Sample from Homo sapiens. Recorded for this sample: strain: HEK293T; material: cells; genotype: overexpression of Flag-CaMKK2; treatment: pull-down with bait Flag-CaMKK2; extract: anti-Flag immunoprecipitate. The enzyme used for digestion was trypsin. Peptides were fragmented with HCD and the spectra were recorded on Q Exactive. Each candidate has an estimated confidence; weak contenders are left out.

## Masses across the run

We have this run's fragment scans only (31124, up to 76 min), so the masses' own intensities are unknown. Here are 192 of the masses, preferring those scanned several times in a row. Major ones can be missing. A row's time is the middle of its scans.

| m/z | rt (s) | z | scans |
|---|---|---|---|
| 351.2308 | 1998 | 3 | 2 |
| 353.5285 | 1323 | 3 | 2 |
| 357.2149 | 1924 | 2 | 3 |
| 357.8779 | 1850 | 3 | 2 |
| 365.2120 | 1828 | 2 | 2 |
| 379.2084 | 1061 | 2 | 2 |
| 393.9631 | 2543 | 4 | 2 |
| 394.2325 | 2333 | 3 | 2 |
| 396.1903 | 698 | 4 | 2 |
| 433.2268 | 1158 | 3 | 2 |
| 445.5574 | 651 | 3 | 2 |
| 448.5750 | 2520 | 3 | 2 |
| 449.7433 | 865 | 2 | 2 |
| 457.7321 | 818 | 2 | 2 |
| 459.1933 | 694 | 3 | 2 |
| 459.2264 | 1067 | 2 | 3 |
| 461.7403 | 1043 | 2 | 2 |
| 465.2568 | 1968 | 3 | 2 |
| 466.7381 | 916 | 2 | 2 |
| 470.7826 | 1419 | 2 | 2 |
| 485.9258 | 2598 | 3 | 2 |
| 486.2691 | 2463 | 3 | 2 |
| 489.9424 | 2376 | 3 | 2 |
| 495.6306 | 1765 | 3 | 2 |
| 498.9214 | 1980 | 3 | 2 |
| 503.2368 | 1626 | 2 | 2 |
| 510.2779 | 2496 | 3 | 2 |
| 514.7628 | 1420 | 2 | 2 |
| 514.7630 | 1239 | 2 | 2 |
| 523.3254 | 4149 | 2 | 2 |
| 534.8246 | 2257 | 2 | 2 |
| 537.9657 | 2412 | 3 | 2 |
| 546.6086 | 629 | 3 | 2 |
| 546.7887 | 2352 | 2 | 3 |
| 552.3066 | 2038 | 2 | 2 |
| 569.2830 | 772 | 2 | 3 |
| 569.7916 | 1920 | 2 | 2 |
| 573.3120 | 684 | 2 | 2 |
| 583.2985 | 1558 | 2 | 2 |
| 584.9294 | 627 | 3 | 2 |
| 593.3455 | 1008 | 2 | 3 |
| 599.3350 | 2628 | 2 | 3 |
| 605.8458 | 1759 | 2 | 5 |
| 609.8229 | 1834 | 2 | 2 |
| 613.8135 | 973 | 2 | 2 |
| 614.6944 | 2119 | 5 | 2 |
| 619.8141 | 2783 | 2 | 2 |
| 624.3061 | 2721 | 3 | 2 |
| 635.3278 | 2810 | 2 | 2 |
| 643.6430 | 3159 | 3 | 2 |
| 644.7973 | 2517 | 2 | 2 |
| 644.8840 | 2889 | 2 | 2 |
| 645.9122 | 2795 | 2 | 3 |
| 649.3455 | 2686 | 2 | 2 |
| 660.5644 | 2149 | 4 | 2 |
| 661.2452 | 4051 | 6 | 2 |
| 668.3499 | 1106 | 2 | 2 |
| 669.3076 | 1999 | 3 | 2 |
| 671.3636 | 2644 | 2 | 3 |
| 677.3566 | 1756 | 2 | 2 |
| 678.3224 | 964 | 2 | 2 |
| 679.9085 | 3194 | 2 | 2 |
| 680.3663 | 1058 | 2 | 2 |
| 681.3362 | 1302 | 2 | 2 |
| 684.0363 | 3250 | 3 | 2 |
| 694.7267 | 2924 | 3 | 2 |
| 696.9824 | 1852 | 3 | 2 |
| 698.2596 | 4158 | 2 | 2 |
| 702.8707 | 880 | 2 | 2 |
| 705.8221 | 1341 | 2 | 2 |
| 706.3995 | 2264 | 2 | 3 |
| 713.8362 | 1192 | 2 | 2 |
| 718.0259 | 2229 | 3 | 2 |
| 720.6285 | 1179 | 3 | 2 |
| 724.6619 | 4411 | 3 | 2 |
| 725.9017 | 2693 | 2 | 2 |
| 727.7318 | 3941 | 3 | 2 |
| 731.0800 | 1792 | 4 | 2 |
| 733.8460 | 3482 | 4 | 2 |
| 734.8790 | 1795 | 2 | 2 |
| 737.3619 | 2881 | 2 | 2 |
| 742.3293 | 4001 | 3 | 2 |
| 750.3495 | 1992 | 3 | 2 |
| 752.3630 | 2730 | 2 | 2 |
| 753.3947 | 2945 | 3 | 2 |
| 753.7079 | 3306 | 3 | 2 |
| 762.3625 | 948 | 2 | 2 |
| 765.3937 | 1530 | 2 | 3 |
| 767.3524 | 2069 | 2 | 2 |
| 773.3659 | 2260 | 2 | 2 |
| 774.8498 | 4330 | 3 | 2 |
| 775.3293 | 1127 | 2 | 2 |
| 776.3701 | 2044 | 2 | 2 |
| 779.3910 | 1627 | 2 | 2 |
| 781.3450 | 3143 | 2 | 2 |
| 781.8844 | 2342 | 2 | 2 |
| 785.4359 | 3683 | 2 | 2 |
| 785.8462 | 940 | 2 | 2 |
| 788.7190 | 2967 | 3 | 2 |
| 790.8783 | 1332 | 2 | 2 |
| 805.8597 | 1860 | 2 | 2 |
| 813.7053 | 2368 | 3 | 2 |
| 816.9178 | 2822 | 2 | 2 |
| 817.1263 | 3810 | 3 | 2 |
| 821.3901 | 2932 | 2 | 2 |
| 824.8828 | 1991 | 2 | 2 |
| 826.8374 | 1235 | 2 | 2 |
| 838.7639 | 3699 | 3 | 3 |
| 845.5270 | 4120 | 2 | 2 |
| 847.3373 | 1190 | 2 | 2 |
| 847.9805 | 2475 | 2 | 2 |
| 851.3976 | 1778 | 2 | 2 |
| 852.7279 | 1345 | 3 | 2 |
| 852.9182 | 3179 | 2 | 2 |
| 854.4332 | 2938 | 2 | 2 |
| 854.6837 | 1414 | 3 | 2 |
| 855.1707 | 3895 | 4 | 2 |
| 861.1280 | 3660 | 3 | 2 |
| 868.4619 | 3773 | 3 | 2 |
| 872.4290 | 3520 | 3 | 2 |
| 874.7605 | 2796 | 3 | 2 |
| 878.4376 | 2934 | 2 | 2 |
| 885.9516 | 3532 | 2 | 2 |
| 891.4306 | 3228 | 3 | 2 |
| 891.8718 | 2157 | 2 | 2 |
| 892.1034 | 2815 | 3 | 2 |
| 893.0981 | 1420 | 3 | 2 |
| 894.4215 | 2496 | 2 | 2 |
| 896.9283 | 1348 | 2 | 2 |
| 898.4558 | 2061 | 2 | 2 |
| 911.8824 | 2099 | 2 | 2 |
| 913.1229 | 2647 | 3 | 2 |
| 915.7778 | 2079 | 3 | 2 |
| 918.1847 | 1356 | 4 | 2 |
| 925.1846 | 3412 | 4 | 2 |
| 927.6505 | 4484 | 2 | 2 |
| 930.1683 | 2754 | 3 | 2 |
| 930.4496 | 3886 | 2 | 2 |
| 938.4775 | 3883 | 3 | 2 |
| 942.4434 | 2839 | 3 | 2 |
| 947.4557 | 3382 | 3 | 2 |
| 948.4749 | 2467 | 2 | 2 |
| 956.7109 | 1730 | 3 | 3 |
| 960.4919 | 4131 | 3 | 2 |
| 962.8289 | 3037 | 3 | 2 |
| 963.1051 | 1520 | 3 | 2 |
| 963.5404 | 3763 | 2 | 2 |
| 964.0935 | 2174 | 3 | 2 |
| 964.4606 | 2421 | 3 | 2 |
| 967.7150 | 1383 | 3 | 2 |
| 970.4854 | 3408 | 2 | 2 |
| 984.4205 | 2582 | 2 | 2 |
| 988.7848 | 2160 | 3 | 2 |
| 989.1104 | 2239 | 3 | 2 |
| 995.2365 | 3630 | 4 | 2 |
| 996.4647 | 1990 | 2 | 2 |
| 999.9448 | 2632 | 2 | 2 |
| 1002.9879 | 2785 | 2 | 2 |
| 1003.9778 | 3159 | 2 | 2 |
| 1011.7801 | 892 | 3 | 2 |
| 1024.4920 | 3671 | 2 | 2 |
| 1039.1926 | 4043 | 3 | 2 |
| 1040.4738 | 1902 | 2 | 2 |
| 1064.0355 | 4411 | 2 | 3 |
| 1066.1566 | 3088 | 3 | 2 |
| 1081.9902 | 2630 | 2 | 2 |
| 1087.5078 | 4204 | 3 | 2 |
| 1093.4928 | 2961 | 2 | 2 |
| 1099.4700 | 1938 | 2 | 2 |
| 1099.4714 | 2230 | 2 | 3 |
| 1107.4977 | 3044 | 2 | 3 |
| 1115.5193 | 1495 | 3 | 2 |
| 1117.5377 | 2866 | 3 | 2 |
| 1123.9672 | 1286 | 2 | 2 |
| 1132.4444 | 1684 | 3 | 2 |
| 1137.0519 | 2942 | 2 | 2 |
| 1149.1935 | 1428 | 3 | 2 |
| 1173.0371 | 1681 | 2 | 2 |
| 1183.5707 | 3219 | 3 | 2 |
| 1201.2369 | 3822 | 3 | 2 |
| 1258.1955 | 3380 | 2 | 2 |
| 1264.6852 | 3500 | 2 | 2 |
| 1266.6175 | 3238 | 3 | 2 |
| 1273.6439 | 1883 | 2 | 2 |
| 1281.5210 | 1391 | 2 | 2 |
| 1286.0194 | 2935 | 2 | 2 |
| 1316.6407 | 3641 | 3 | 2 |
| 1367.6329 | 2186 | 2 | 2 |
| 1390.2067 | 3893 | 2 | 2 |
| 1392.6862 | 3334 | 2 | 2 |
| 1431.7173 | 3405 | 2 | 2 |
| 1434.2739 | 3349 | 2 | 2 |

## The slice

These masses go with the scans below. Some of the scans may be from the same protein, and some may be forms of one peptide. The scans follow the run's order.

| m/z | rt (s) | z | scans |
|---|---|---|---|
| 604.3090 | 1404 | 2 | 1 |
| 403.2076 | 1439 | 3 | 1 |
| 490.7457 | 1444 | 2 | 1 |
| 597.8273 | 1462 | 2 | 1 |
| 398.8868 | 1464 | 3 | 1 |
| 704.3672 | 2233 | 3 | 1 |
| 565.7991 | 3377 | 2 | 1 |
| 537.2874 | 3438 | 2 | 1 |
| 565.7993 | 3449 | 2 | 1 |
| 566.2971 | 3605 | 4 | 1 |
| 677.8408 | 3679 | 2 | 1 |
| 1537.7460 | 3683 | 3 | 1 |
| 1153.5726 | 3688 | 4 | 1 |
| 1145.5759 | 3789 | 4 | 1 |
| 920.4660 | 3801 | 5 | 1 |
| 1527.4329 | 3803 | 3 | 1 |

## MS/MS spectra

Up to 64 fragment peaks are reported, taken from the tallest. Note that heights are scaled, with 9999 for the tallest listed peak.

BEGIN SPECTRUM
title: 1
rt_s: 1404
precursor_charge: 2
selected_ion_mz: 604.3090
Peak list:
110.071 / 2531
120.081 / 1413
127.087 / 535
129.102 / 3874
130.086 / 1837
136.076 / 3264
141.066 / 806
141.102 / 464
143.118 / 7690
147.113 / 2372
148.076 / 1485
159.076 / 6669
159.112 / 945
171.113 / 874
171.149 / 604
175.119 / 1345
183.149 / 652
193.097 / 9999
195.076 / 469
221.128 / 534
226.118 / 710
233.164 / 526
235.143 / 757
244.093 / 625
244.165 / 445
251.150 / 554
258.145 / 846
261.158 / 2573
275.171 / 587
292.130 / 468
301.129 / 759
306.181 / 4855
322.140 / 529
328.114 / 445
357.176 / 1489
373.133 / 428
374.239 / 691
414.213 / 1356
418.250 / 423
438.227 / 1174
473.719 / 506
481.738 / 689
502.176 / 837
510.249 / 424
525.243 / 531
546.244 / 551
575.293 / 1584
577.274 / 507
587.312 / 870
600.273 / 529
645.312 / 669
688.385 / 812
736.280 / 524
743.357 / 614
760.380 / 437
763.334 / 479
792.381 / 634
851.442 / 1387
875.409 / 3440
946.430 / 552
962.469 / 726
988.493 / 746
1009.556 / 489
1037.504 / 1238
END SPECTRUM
Match: GIE(+57.02)YLHYQK
Match confidence: good, 85%
Other contenders: (+57.02)-GIEYLHYQK, speculative, 5%
Source protein: Calcium/calmodulin-dependent protein kinase kinase 2 (CAMKK2, Q96RR4)
Peak identities under the best match:
Imm-H: 110.07
y1-H2O: 129.10
y1-NH3: 130.09
Imm-Y: 136.08
a2: 143.12
y1: 147.11
b2: 171.11
y2-NH3: 258.15
y2: 275.17
b3: 357.18
internal-YLH: 414.21
y7-H2O++: 510.25
y4: 575.29
internal-YLHY: 577.27
internal-E(+57.02)YLH: 600.27
y6: 851.44
y7: 1037.50

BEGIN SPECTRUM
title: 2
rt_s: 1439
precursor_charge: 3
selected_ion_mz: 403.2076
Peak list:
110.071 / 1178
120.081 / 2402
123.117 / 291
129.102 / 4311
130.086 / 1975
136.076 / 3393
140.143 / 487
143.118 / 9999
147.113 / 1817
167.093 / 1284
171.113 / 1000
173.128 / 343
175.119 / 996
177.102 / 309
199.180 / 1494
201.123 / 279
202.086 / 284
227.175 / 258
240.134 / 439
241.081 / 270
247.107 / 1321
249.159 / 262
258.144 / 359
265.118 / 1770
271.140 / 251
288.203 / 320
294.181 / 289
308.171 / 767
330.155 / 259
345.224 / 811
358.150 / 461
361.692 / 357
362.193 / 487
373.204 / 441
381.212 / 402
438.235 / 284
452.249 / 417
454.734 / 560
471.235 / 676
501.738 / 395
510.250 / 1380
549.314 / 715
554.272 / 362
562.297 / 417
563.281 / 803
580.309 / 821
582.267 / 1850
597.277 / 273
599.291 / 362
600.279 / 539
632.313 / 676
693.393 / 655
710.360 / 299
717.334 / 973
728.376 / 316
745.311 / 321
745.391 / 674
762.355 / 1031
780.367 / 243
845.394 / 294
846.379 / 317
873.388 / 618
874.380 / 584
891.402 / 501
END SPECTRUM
Match: GIEYLH(+57.02)YQK
Match confidence: good, 90%
Source protein: Calcium/calmodulin-dependent protein kinase kinase 2 (CAMKK2, Q96RR4)
Peak identities:
Imm-H: 110.07
y1-H2O: 129.10
y1-NH3: 130.09
Imm-Y: 136.08
a2: 143.12
y1: 147.11
b2: 171.11
y2-NH3: 258.14
internal-LH(+57.02): 308.17
internal-H(+57.02)Y-CO: 330.16
internal-H(+57.02)Y: 358.15
y5++: 373.20
y3: 438.24
y6++: 454.73
internal-YLH(+57.02): 471.24
y7-H2O++: 510.25
internal-LH(+57.02)YQ: 599.29
internal-EYLH(+57.02): 600.28
y4: 632.31
y5-NH3: 728.38

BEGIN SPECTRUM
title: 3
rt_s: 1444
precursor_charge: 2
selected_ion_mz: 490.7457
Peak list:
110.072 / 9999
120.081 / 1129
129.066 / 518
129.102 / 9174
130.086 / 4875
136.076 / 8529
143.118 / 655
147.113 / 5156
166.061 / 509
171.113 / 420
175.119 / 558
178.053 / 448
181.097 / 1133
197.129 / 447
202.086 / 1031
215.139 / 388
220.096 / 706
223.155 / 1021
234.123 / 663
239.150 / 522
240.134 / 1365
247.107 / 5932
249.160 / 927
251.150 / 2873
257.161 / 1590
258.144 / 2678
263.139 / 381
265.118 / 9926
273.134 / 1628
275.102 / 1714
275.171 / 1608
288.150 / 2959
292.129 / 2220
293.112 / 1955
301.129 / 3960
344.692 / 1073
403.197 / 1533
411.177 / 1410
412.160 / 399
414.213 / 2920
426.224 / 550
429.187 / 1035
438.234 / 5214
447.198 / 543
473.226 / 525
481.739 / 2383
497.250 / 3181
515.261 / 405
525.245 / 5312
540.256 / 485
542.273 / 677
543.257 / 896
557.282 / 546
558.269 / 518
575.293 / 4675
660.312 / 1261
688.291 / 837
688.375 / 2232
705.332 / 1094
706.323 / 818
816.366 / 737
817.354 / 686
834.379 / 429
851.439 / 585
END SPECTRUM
Relative to scan 1, the neutral mass is about 227.13 Da lighter. The peaks in common include scan 1's y1, y2, y4 and y6.
Match: EYLHYQK
Match confidence: firm, 99%
Source protein: Calcium/calmodulin-dependent protein kinase kinase 2 (CAMKK2, Q96RR4)
Peak identities:
Imm-H: 110.07
y1-H2O: 129.10
y1-NH3: 130.09
Imm-Y: 136.08
y1: 147.11
internal-LH-CO: 223.16
internal-LH: 251.15
y2-H2O: 257.16
y2-NH3: 258.14
a2: 265.12
internal-HY-CO: 273.13
b2-H2O: 275.10
y2: 275.17
y4++: 288.15
internal-YQ: 292.13
b2: 293.11
internal-HY: 301.13
y5++: 344.69
internal-YLH: 414.21
y6++: 426.22
internal-HYQ: 429.19
y3: 438.23
precursor-H2O++: 481.74
a4: 515.26
b4-H2O: 525.25
internal-LHYQ: 542.27
b4: 543.26
y4-H2O: 557.28
y4-NH3: 558.27
y4: 575.29
y5: 688.38
b5: 706.32
b6-H2O: 816.37
b6-NH3: 817.35
b6: 834.38
y6: 851.44

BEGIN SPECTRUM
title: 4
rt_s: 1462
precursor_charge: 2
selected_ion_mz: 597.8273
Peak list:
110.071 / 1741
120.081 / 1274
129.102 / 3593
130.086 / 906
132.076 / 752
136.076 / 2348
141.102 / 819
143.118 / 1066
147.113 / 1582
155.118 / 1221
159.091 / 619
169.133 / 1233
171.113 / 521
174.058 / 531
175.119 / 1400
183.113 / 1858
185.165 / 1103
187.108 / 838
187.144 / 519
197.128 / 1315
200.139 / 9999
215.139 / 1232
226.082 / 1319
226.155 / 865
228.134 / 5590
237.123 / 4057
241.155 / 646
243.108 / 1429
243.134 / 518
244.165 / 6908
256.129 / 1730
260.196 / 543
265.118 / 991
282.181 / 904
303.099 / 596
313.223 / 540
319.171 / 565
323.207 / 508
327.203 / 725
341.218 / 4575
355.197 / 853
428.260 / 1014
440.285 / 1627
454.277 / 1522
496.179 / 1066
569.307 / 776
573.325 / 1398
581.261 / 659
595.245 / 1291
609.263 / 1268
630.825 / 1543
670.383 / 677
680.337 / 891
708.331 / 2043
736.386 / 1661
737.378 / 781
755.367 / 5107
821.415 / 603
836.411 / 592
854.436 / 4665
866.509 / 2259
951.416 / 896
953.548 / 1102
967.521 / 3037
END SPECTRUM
Match: NLLVGEDGHIK
Match confidence: firm, 99%
Source protein: Calcium/calmodulin-dependent protein kinase kinase 2 (CAMKK2, Q96RR4)
Peak identities:
Imm-H: 110.07
y1-H2O: 129.10
y1-NH3: 130.09
y1: 147.11
a2: 200.14
b2: 228.13
y2: 260.20
a3: 313.22
b3-H2O: 323.21
b3: 341.22
b4: 440.29
y4: 454.28
y5: 569.31
y6-H2O: 680.34
y7: 755.37
y8: 854.44
y9: 967.52

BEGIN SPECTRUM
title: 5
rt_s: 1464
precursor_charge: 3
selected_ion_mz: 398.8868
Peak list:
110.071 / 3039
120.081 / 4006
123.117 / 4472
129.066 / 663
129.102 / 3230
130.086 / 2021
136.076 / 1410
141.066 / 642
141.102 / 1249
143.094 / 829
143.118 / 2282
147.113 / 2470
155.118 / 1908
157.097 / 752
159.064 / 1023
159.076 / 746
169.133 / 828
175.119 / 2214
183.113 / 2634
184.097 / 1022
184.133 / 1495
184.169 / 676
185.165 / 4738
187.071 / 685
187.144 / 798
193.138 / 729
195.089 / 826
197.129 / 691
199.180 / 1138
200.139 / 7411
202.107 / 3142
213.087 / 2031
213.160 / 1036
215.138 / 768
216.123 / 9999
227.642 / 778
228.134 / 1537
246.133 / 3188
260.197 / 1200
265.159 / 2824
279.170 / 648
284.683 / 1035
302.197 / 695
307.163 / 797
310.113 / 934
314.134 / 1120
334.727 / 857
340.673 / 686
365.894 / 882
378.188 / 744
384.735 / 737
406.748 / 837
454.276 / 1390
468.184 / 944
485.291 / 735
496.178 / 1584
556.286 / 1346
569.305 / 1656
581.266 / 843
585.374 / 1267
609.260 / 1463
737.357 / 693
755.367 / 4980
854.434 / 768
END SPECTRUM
The same neutral mass as scan 4, at another charge and at about the same time. The peaks in common include scan 4's b2, y1, y2, y4, y5, y7 and y8.
Match: NLLVGEDGHIK
Match confidence: firm, 99%
Source protein: Calcium/calmodulin-dependent protein kinase kinase 2 (CAMKK2, Q96RR4)
Peak identities:
Imm-H: 110.07
y1-H2O: 129.10
y1-NH3: 130.09
y1: 147.11
a2: 200.14
y4++: 227.64
b2: 228.13
y2: 260.20
internal-DGH: 310.11
y6-H2O++: 340.67
y7++: 378.19
y4: 454.28
y5: 569.31
y7-H2O: 737.36
y7: 755.37
y8: 854.43

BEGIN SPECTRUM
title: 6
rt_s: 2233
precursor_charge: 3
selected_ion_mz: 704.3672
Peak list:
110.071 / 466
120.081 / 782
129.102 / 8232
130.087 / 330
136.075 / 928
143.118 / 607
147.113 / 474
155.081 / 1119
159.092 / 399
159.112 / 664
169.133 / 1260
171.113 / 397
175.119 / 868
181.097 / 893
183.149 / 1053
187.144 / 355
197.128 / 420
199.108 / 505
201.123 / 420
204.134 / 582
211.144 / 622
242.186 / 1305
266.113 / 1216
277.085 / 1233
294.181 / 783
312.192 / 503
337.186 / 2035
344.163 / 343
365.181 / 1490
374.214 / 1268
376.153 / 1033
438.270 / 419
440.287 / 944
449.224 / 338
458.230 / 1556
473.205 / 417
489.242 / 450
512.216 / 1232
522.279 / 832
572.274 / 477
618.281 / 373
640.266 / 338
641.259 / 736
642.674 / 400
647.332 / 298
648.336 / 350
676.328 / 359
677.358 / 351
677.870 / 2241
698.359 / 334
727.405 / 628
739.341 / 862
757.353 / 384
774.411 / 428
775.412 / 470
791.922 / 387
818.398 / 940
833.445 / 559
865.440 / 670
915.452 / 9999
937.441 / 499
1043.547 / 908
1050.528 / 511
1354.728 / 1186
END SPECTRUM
Match: QGPVM(+15.99)EVPTLKPLSEDQAR
Match confidence: firm, 99%
Source protein: Calcium/calmodulin-dependent protein kinase kinase 2 (CAMKK2, Q96RR4)
Peak identities:
internal-GP: 155.08
internal-PV-CO: 169.13
internal-PT-CO: 171.11
y1: 175.12
internal-PT-H2O: 181.10
internal-PL-CO: 183.15
internal-PV: 197.13
internal-PT: 199.11
internal-LS: 201.12
internal-PL: 211.14
internal-LK: 242.19
b3-NH3: 266.11
internal-M(+15.99)E: 277.09
internal-PTL-H2O: 294.18
internal-PTL: 312.19
internal-PVM(+15.99): 344.16
b4-NH3: 365.18
y3: 374.21
internal-VM(+15.99)E: 376.15
internal-PTLK: 440.29
y8-H2O++: 449.22
y8++: 458.23
internal-PVM(+15.99)E: 473.21
y4: 489.24
b5-NH3: 512.22
y9++: 522.28
internal-PVM(+15.99)EV: 572.27
y5: 618.28
b6-H2O: 640.27
b6-NH3: 641.26
y17+++: 642.67
y12++: 677.87
precursor-H2O+++: 698.36
y13++: 727.41
b7-H2O: 739.34
b7: 757.35
y14++: 791.92
y7: 818.40
y15-CH4SO++: 833.45
y15++: 865.44
y8: 915.45
b9-H2O: 937.44
y9: 1043.55
b10-H2O: 1050.53
y12: 1354.73

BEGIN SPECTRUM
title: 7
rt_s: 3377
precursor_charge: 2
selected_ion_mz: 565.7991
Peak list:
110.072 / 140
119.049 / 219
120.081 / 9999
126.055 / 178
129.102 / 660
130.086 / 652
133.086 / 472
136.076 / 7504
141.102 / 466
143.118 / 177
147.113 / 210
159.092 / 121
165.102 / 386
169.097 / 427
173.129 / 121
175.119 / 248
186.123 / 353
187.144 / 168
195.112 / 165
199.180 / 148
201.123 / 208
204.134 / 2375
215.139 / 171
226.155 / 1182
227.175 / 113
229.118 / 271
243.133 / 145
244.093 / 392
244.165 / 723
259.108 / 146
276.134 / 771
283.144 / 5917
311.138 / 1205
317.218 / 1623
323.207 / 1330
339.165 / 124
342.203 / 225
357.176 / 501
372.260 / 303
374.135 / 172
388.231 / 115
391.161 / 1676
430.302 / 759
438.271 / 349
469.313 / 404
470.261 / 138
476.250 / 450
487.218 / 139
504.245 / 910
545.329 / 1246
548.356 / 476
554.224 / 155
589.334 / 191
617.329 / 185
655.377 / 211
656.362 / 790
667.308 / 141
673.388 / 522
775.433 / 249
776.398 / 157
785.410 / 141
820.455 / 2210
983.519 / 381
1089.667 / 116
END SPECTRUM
Match: unidentified

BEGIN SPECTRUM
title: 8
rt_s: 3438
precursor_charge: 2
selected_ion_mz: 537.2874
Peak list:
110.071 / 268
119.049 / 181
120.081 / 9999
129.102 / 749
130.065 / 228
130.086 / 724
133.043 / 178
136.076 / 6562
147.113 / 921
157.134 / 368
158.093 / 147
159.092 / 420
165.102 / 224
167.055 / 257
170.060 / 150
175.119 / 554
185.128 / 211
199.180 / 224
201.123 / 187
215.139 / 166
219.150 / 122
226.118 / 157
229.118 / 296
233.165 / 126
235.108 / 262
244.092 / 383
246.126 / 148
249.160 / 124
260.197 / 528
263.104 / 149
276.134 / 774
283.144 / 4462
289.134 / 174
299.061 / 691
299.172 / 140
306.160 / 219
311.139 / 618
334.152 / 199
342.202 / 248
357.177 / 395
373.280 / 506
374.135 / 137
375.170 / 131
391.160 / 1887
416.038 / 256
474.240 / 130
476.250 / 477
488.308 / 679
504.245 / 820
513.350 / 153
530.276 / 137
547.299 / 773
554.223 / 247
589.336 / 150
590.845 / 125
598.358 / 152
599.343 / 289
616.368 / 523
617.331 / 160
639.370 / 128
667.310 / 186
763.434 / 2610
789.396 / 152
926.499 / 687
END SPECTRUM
Match: FYFQDLIK
Match confidence: firm, 99%
Source protein: Calcium/calmodulin-dependent protein kinase kinase 2 (CAMKK2, Q96RR4)
Peak identities:
Imm-F: 120.08
y1-H2O: 129.10
y1-NH3: 130.09
Imm-Y: 136.08
y1: 147.11
internal-DL-CO: 201.12
internal-DL: 229.12
internal-QD: 244.09
y2: 260.20
internal-FQ: 276.13
a2: 283.14
b2: 311.14
internal-DLI: 342.20
internal-QDL: 357.18
y3: 373.28
internal-FQD: 391.16
y4: 488.31
internal-FQDL: 504.25
internal-YFQD: 554.22
y5-H2O: 598.36
y5-NH3: 599.34
y5: 616.37
y6: 763.43
y7: 926.50

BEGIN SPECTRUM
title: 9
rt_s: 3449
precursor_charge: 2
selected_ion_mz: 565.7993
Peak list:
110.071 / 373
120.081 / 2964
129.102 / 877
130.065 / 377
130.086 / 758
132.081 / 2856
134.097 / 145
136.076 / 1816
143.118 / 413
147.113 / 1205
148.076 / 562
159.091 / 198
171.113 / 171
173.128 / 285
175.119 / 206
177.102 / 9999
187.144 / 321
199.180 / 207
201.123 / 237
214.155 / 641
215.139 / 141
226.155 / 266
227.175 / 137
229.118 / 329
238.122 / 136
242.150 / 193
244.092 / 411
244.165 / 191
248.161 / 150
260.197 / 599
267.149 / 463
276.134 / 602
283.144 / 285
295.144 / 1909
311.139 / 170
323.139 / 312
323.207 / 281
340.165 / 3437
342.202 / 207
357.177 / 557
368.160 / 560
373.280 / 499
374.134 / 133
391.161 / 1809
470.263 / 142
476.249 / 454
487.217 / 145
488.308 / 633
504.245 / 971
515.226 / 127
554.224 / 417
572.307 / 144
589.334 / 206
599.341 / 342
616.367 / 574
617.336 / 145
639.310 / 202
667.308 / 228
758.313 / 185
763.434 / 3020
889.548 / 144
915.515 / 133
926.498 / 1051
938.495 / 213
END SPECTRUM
Compared with scan 8, this peptide measures about 57.02 Da heavier. Shared peaks include scan 8's y1, y2, y3, y4, y5, y6 and y7. Moved by the same mass: that scan's b2 to 368.16.
Match: (+57.02)-FYFQDLIK
Match confidence: good, 85%
Other contenders: something else, speculative, 15%
Source protein: Calcium/calmodulin-dependent protein kinase kinase 2 (CAMKK2, Q96RR4)
Peak identities:
Imm-F: 120.08
y1-H2O: 129.10
y1-NH3: 130.09
Imm-Y: 136.08
y1: 147.11
a1: 177.10
internal-LI-CO: 199.18
internal-DL-CO: 201.12
internal-LI: 227.18
internal-DL: 229.12
internal-QD: 244.09
y2: 260.20
internal-FQ: 276.13
internal-YF-CO: 283.14
internal-YF: 311.14
a2: 340.17
internal-DLI: 342.20
internal-QDL: 357.18
b2: 368.16
y3: 373.28
internal-FQD: 391.16
internal-QDLI: 470.26
y4: 488.31
internal-FQDL: 504.25
b3: 515.23
internal-YFQD: 554.22
y5-NH3: 599.34
y5: 616.37
b5: 758.31
y6: 763.43
y7: 926.50

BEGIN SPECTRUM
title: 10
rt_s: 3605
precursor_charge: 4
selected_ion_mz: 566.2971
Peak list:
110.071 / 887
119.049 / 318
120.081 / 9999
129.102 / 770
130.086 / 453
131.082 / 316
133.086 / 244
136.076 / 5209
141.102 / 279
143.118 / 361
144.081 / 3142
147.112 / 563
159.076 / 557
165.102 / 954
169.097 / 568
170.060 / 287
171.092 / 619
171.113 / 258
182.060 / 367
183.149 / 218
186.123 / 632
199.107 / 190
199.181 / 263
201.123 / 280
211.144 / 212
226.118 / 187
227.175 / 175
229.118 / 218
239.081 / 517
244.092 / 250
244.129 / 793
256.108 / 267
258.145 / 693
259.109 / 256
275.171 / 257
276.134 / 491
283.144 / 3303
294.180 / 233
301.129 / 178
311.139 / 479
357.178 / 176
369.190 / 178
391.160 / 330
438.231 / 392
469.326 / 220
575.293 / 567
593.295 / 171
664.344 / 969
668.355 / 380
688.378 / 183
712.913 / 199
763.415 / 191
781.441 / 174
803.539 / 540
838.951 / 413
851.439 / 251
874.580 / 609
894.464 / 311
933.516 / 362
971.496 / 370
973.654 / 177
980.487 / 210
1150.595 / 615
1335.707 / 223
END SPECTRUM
Relative to scan 1, this peptide measures about 1054.56 Da heavier. Shared peaks include scan 1's y1, y2, y4 and y6.
Match: FYFQDLIK(+57.02)GIEYLHYQK
Match confidence: fair, 75%
Other contenders: something else, speculative, 25%
Source protein: Calcium/calmodulin-dependent protein kinase kinase 2 (CAMKK2, Q96RR4), if the peptide is right
Peak identities:
Imm-H: 110.07
Imm-F: 120.08
y1-H2O: 129.10
y1-NH3: 130.09
Imm-Y: 136.08
internal-GI-CO: 143.12
y1: 147.11
internal-GI: 171.11
internal-LI-CO: 199.18
internal-DL-CO: 201.12
internal-LI: 227.18
internal-DL: 229.12
internal-QD: 244.09
y2-NH3: 258.15
y2: 275.17
internal-FQ: 276.13
a2: 283.14
internal-HY: 301.13
b2: 311.14
internal-QDL: 357.18
internal-FQD: 391.16
y3: 438.23
y4: 575.29
y10++: 668.36
y5: 688.38
y12++: 781.44
y13++: 838.95
y6: 851.44
y14-NH3++: 894.46
y7: 980.49
y9: 1150.60
y10: 1335.71

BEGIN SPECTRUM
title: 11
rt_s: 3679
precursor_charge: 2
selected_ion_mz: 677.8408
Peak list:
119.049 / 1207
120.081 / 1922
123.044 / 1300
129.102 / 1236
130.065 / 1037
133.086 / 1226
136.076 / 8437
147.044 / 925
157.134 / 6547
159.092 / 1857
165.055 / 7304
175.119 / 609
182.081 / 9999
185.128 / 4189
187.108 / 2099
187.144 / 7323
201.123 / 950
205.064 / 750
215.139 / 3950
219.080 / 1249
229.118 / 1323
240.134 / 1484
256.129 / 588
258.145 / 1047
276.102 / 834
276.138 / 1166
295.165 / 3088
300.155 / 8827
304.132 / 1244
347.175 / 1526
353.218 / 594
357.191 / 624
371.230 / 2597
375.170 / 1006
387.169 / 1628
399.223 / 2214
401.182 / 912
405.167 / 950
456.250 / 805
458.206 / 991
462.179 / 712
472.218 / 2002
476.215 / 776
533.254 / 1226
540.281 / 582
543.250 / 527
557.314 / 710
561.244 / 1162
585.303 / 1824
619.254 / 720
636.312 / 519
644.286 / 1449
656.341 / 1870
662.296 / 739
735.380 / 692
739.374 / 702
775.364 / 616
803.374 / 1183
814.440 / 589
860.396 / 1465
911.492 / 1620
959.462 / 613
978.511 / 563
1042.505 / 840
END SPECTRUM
Match: ALDVWAM(+15.99)GVTLY
Match confidence: firm, 99%
Source protein: Calcium/calmodulin-dependent protein kinase kinase 2 (CAMKK2, Q96RR4)
Peak identities:
Imm-Y: 136.08
a2: 157.13
Imm-W: 159.09
y1: 182.08
b2: 185.13
internal-TL-CO: 187.14
internal-VT: 201.12
internal-M(+15.99)G: 205.06
internal-TL: 215.14
internal-AM(+15.99): 219.08
internal-LD: 229.12
internal-GVT-H2O: 240.13
internal-GVT: 258.15
internal-AM(+15.99)G: 276.10
y2: 295.17
b3: 300.16
internal-M(+15.99)GV: 304.13
internal-VWA: 357.19
a4: 371.23
internal-AM(+15.99)GV: 375.17
b4: 399.22
internal-DVW: 401.18
internal-WAM(+15.99)G: 462.18
internal-DVWA: 472.22
b5: 585.30
b6: 656.34
b7-CH4SO: 739.37
b7: 803.37
b8: 860.40
b9: 959.46
b10-H2O: 1042.51

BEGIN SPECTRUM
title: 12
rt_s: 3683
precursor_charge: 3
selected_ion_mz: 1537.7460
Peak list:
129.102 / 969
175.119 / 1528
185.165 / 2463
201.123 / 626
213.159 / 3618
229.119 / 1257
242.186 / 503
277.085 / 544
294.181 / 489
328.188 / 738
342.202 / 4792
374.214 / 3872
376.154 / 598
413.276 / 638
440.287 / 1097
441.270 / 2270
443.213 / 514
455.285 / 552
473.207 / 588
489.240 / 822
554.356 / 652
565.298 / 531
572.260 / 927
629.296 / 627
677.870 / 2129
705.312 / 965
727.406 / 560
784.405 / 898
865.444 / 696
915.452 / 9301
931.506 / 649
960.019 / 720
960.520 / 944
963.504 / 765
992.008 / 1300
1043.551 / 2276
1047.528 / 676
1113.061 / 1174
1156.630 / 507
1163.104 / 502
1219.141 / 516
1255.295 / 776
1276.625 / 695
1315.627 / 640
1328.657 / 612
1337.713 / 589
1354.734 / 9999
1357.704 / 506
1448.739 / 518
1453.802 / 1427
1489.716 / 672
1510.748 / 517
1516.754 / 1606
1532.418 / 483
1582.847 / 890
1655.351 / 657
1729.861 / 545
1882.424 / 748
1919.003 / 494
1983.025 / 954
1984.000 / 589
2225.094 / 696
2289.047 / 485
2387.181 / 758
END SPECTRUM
Compared with scan 6, this peptide measures about 2500.14 Da heavier. Shared peaks include scan 6's y3, y4, y8, y9, y12, y12++, y13++ and y15++.
Match: LVEVLDDPNEDHLYM(+15.99)VFELVNQGPVM(+15.99)EVPTLKPLSEDQAR
Match confidence: good, 90%
Source protein: Calcium/calmodulin-dependent protein kinase kinase 2 (CAMKK2, Q96RR4)
Peak identities:
y1: 175.12
a2: 185.17
internal-LS: 201.12
b2: 213.16
internal-VE: 229.12
internal-LK: 242.19
internal-M(+15.99)E: 277.09
internal-VEV: 328.19
b3: 342.20
y3: 374.21
internal-VM(+15.99)E: 376.15
a4: 413.28
internal-PTLK: 440.29
b4: 441.27
internal-VLDD: 443.21
internal-PVM(+15.99)E: 473.21
y4: 489.24
b5: 554.36
y12++: 677.87
y6: 705.31
y13++: 727.41
b7: 784.41
y15++: 865.44
y8: 915.45
y17-CH4SO++: 931.51
y18-CH4SO++: 960.02
y18-CH4SO++ M+1: 960.52
y17++: 963.50
y18++: 992.01
y9: 1043.55
y19-NH3++: 1047.53
y20++: 1113.06
y10: 1156.63
y22++: 1219.14
y12-NH3: 1337.71
y12: 1354.73
y13: 1453.80
b13: 1489.72
y14: 1582.85
y18: 1983.03

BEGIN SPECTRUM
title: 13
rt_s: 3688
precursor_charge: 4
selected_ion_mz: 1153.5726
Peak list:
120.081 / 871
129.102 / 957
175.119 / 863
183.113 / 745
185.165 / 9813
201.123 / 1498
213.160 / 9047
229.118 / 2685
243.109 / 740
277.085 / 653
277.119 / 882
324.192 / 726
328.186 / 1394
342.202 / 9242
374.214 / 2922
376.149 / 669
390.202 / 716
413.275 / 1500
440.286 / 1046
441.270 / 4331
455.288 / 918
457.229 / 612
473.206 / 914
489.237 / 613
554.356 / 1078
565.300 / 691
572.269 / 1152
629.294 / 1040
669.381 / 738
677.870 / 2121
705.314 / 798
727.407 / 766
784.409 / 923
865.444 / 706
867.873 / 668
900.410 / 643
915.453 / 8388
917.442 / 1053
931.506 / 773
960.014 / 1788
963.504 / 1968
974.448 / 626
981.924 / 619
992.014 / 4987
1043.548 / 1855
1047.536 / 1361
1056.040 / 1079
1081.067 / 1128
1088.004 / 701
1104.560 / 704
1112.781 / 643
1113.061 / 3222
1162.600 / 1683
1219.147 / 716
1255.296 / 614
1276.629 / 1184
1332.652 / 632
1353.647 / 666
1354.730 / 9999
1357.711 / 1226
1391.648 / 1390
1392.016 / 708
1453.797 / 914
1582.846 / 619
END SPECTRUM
The same neutral mass as scan 12, in a different charge state and at about the same time. The peaks in common include scan 12's y13, y13++, y14, y15++, y17++, y18++, y20++ and y22++.
Match: LVEVLDDPNEDHLYM(+15.99)VFELVNQGPVM(+15.99)EVPTLKPLSEDQAR
Match confidence: firm, 99%
Source protein: Calcium/calmodulin-dependent protein kinase kinase 2 (CAMKK2, Q96RR4)
Peak identities:
Imm-F: 120.08
y1: 175.12
internal-LS-H2O: 183.11
a2: 185.17
internal-LS: 201.12
b2: 213.16
internal-VE: 229.12
internal-NQ: 243.11
internal-M(+15.99)E: 277.09
internal-FE: 277.12
b3-H2O: 324.19
internal-VEV: 328.19
b3: 342.20
y3: 374.21
internal-FEL: 390.20
a4: 413.28
internal-PTLK: 440.29
b4: 441.27
internal-EVLD: 457.23
internal-PVM(+15.99)E: 473.21
y4: 489.24
b5: 554.36
b6: 669.38
y12++: 677.87
y6: 705.31
y13++: 727.41
b7: 784.41
y15++: 865.44
b15++: 900.41
y8: 915.45
y17-CH4SO++: 931.51
y18-CH4SO++: 960.01
y17++: 963.50
y18++: 992.01
y9: 1043.55
y19-NH3++: 1047.54
y19++: 1056.04
y20-CH4SO++: 1081.07
b18++: 1088.00
y20-NH3++: 1104.56
y20++: 1113.06
y21++: 1162.60
y22++: 1219.15
y33+++: 1276.63
y12: 1354.73
y13: 1453.80
y14: 1582.85

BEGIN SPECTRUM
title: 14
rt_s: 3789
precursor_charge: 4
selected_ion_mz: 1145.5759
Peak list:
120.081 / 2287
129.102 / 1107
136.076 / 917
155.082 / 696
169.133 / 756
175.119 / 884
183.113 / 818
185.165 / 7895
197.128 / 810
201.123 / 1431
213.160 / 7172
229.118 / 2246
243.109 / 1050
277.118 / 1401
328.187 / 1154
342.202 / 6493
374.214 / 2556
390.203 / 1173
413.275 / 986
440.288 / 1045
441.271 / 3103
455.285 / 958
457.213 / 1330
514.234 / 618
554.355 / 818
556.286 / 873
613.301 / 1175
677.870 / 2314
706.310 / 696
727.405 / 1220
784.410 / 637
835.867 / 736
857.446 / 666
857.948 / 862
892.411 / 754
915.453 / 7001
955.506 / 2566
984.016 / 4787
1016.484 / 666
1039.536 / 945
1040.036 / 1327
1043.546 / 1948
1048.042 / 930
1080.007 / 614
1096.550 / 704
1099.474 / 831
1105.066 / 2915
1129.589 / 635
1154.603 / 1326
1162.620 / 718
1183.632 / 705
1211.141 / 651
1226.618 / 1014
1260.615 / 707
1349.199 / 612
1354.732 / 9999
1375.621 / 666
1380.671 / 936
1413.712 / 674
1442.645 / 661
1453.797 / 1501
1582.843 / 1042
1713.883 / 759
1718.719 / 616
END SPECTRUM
Against scan 12, the neutral mass is about 31.94 Da lighter. Recurring here: that scan's y3, y8, y9, y12, y12++, y13, y13++ and y14.
Match: LVEVLDDPNEDHLYMVFELVNQGPVMEVPTLKPLSEDQAR
Match confidence: firm, 99%
Source protein: Calcium/calmodulin-dependent protein kinase kinase 2 (CAMKK2, Q96RR4)
Peak identities:
Imm-F: 120.08
Imm-Y: 136.08
internal-GP: 155.08
internal-PV-CO: 169.13
y1: 175.12
internal-LS-H2O: 183.11
a2: 185.17
internal-PV: 197.13
internal-LS: 201.12
b2: 213.16
internal-VE: 229.12
internal-NQ: 243.11
internal-FE: 277.12
internal-VEV: 328.19
b3: 342.20
y3: 374.21
internal-FEL: 390.20
a4: 413.28
internal-PTLK: 440.29
b4: 441.27
internal-PVME: 457.21
b5: 554.36
y12++: 677.87
internal-PNEDHL: 706.31
y13++: 727.41
b7: 784.41
y15++: 857.45
y15++ M+1: 857.95
b15++: 892.41
y8: 915.45
y17++: 955.51
y18++: 984.02
y19-NH3++: 1039.54
y19-NH3++ M+1: 1040.04
y9: 1043.55
y19++: 1048.04
b18++: 1080.01
y20-NH3++: 1096.55
y20++: 1105.07
y21++: 1154.60
y22++: 1211.14
y24++: 1349.20
y12: 1354.73
y13: 1453.80
y14: 1582.84
y15: 1713.88

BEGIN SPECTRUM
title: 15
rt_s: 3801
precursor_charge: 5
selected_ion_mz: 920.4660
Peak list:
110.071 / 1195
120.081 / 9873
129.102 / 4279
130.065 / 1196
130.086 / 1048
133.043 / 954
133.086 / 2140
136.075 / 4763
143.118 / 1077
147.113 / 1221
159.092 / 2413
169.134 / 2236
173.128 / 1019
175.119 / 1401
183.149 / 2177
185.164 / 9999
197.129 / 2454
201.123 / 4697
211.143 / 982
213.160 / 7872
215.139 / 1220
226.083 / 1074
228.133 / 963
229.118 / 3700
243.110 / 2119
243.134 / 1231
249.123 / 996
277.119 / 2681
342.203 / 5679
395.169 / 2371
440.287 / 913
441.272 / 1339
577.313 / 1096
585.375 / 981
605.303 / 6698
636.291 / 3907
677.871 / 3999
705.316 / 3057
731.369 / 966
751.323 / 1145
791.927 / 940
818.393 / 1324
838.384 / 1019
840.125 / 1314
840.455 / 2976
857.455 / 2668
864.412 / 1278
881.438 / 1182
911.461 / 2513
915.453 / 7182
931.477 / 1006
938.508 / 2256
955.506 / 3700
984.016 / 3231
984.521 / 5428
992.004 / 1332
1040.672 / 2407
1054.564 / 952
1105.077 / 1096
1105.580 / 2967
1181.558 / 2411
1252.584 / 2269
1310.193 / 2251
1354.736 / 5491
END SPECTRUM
Match: LVEVLDDPNEDHLYM(+15.99)VFELVNQGPVMEVPTLKPLSEDQAR as its M+3 isotope
Match confidence: fair, 80%
Other contenders: LVEVLDDPN(+0.98)EDHLYM(+15.99)VFELVNQGPVMEVPTLKPLSEDQAR as its M+2 isotope, speculative, 5%; something else, speculative, 15%
Source protein: Calcium/calmodulin-dependent protein kinase kinase 2 (CAMKK2, Q96RR4)
Peak identities under the best match:
Imm-H: 110.07
Imm-F: 120.08
Imm-Y: 136.08
internal-PV-CO: 169.13
internal-LS-CO: 173.13
y1: 175.12
internal-PL-CO: 183.15
a2: 185.16
internal-PV: 197.13
internal-LS: 201.12
internal-PL: 211.14
b2: 213.16
internal-TL: 215.14
internal-VE: 229.12
internal-NQ: 243.11
internal-EL: 243.13
internal-FE-CO: 249.12
internal-FE: 277.12
b3: 342.20
internal-PTLK: 440.29
b4: 441.27
y12++: 677.87
y6: 705.32
y14++: 791.93
y7: 818.39
y15++: 857.46
y8: 915.45
y17++: 955.51
y18++: 984.02
y18++ M+1: 984.52
y20++: 1105.08
y20++ M+1: 1105.58
y12: 1354.74

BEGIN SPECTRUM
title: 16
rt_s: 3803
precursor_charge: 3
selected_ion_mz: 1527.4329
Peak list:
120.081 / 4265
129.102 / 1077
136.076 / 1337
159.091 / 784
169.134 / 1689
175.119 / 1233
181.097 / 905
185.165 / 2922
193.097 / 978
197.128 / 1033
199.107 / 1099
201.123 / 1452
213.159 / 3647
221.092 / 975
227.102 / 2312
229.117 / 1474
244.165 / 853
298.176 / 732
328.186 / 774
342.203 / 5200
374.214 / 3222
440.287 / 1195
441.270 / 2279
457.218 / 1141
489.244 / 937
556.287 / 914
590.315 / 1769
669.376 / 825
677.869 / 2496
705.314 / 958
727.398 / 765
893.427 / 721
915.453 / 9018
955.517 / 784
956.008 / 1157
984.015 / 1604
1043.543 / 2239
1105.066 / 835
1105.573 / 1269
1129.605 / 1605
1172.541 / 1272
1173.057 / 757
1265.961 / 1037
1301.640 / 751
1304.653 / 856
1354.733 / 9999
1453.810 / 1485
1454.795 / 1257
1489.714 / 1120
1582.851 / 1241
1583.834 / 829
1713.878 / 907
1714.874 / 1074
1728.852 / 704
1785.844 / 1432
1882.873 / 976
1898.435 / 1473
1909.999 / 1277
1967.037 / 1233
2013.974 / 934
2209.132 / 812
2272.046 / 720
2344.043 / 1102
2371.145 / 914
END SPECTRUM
Match: LVEVLDDPNEDHLYMVFELVNQGPVMEVPTLKPLSEDQAR as its M+1 isotope
Match confidence: good, 90%
Source protein: Calcium/calmodulin-dependent protein kinase kinase 2 (CAMKK2, Q96RR4)
Peak identities:
Imm-F: 120.08
Imm-Y: 136.08
internal-PV-CO: 169.13
y1: 175.12
internal-PT-H2O: 181.10
a2: 185.17
internal-PV: 197.13
internal-PT: 199.11
internal-LS: 201.12
b2: 213.16
internal-VE: 229.12
internal-VPT: 298.18
internal-VEV: 328.19
b3: 342.20
y3: 374.21
internal-PTLK: 440.29
b4: 441.27
y4: 489.24
b6: 669.38
y12++: 677.87
y6: 705.31
y13++: 727.40
y8: 915.45
y17++: 955.52
y18++: 984.02
y9: 1043.54
y20++: 1105.07
y20++ M+1: 1105.57
y12: 1354.73
y13: 1453.81
b13: 1489.71
y14: 1582.85
y15: 1713.88
y15 M+1: 1714.87
b16: 1882.87
y33++: 1898.44
y17: 1910.00
y18: 1967.04
y20: 2209.13
b19: 2272.05
b20: 2371.15

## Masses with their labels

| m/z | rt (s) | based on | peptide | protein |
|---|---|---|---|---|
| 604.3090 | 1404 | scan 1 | GIE(+57.02)YLHYQK (site uncertain) | CAMKK2 |
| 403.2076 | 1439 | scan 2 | GIEYLH(+57.02)YQK | CAMKK2 |
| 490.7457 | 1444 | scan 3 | EYLHYQK | CAMKK2 |
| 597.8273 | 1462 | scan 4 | NLLVGEDGHIK | CAMKK2 |
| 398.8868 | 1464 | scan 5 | NLLVGEDGHIK | CAMKK2 |
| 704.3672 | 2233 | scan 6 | QGPVM(+15.99)EVPTLKPLSEDQAR | CAMKK2 |
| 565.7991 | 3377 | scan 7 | unassigned | - |
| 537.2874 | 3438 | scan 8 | FYFQDLIK | CAMKK2 |
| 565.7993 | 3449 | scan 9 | (+57.02)-FYFQDLIK | CAMKK2 |
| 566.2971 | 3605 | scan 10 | FYFQDLIK(+57.02)GIEYLHYQK (uncertain) | CAMKK2, if the peptide is right |
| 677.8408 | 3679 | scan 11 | ALDVWAM(+15.99)GVTLY | CAMKK2 |
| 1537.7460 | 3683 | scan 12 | LVEVLDDPNEDHLYM(+15.99)VFELVNQGPVM(+15.99)EVPTLKPLSEDQAR | CAMKK2 |
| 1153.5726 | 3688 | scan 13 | LVEVLDDPNEDHLYM(+15.99)VFELVNQGPVM(+15.99)EVPTLKPLSEDQAR | CAMKK2 |
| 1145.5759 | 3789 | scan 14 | LVEVLDDPNEDHLYMVFELVNQGPVMEVPTLKPLSEDQAR | CAMKK2 |
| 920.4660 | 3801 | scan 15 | LVEVLDDPNEDHLYM(+15.99)VFELVNQGPVMEVPTLKPLSEDQAR as its M+3 isotope (uncertain) | CAMKK2 |
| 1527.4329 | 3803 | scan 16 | LVEVLDDPNEDHLYMVFELVNQGPVMEVPTLKPLSEDQAR as its M+1 isotope | CAMKK2 |

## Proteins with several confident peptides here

- Scans 1, 2, 3, 4, 5, 6, 8, 9, 11, 12, 13, 14, 15 and 16: 7 peptides of Calcium/calmodulin-dependent protein kinase kinase 2 (CAMKK2, Q96RR4). These scans cover residues 251-307, 317-327 and 370-381 of its 588 residues. Scan 10 may belong here too.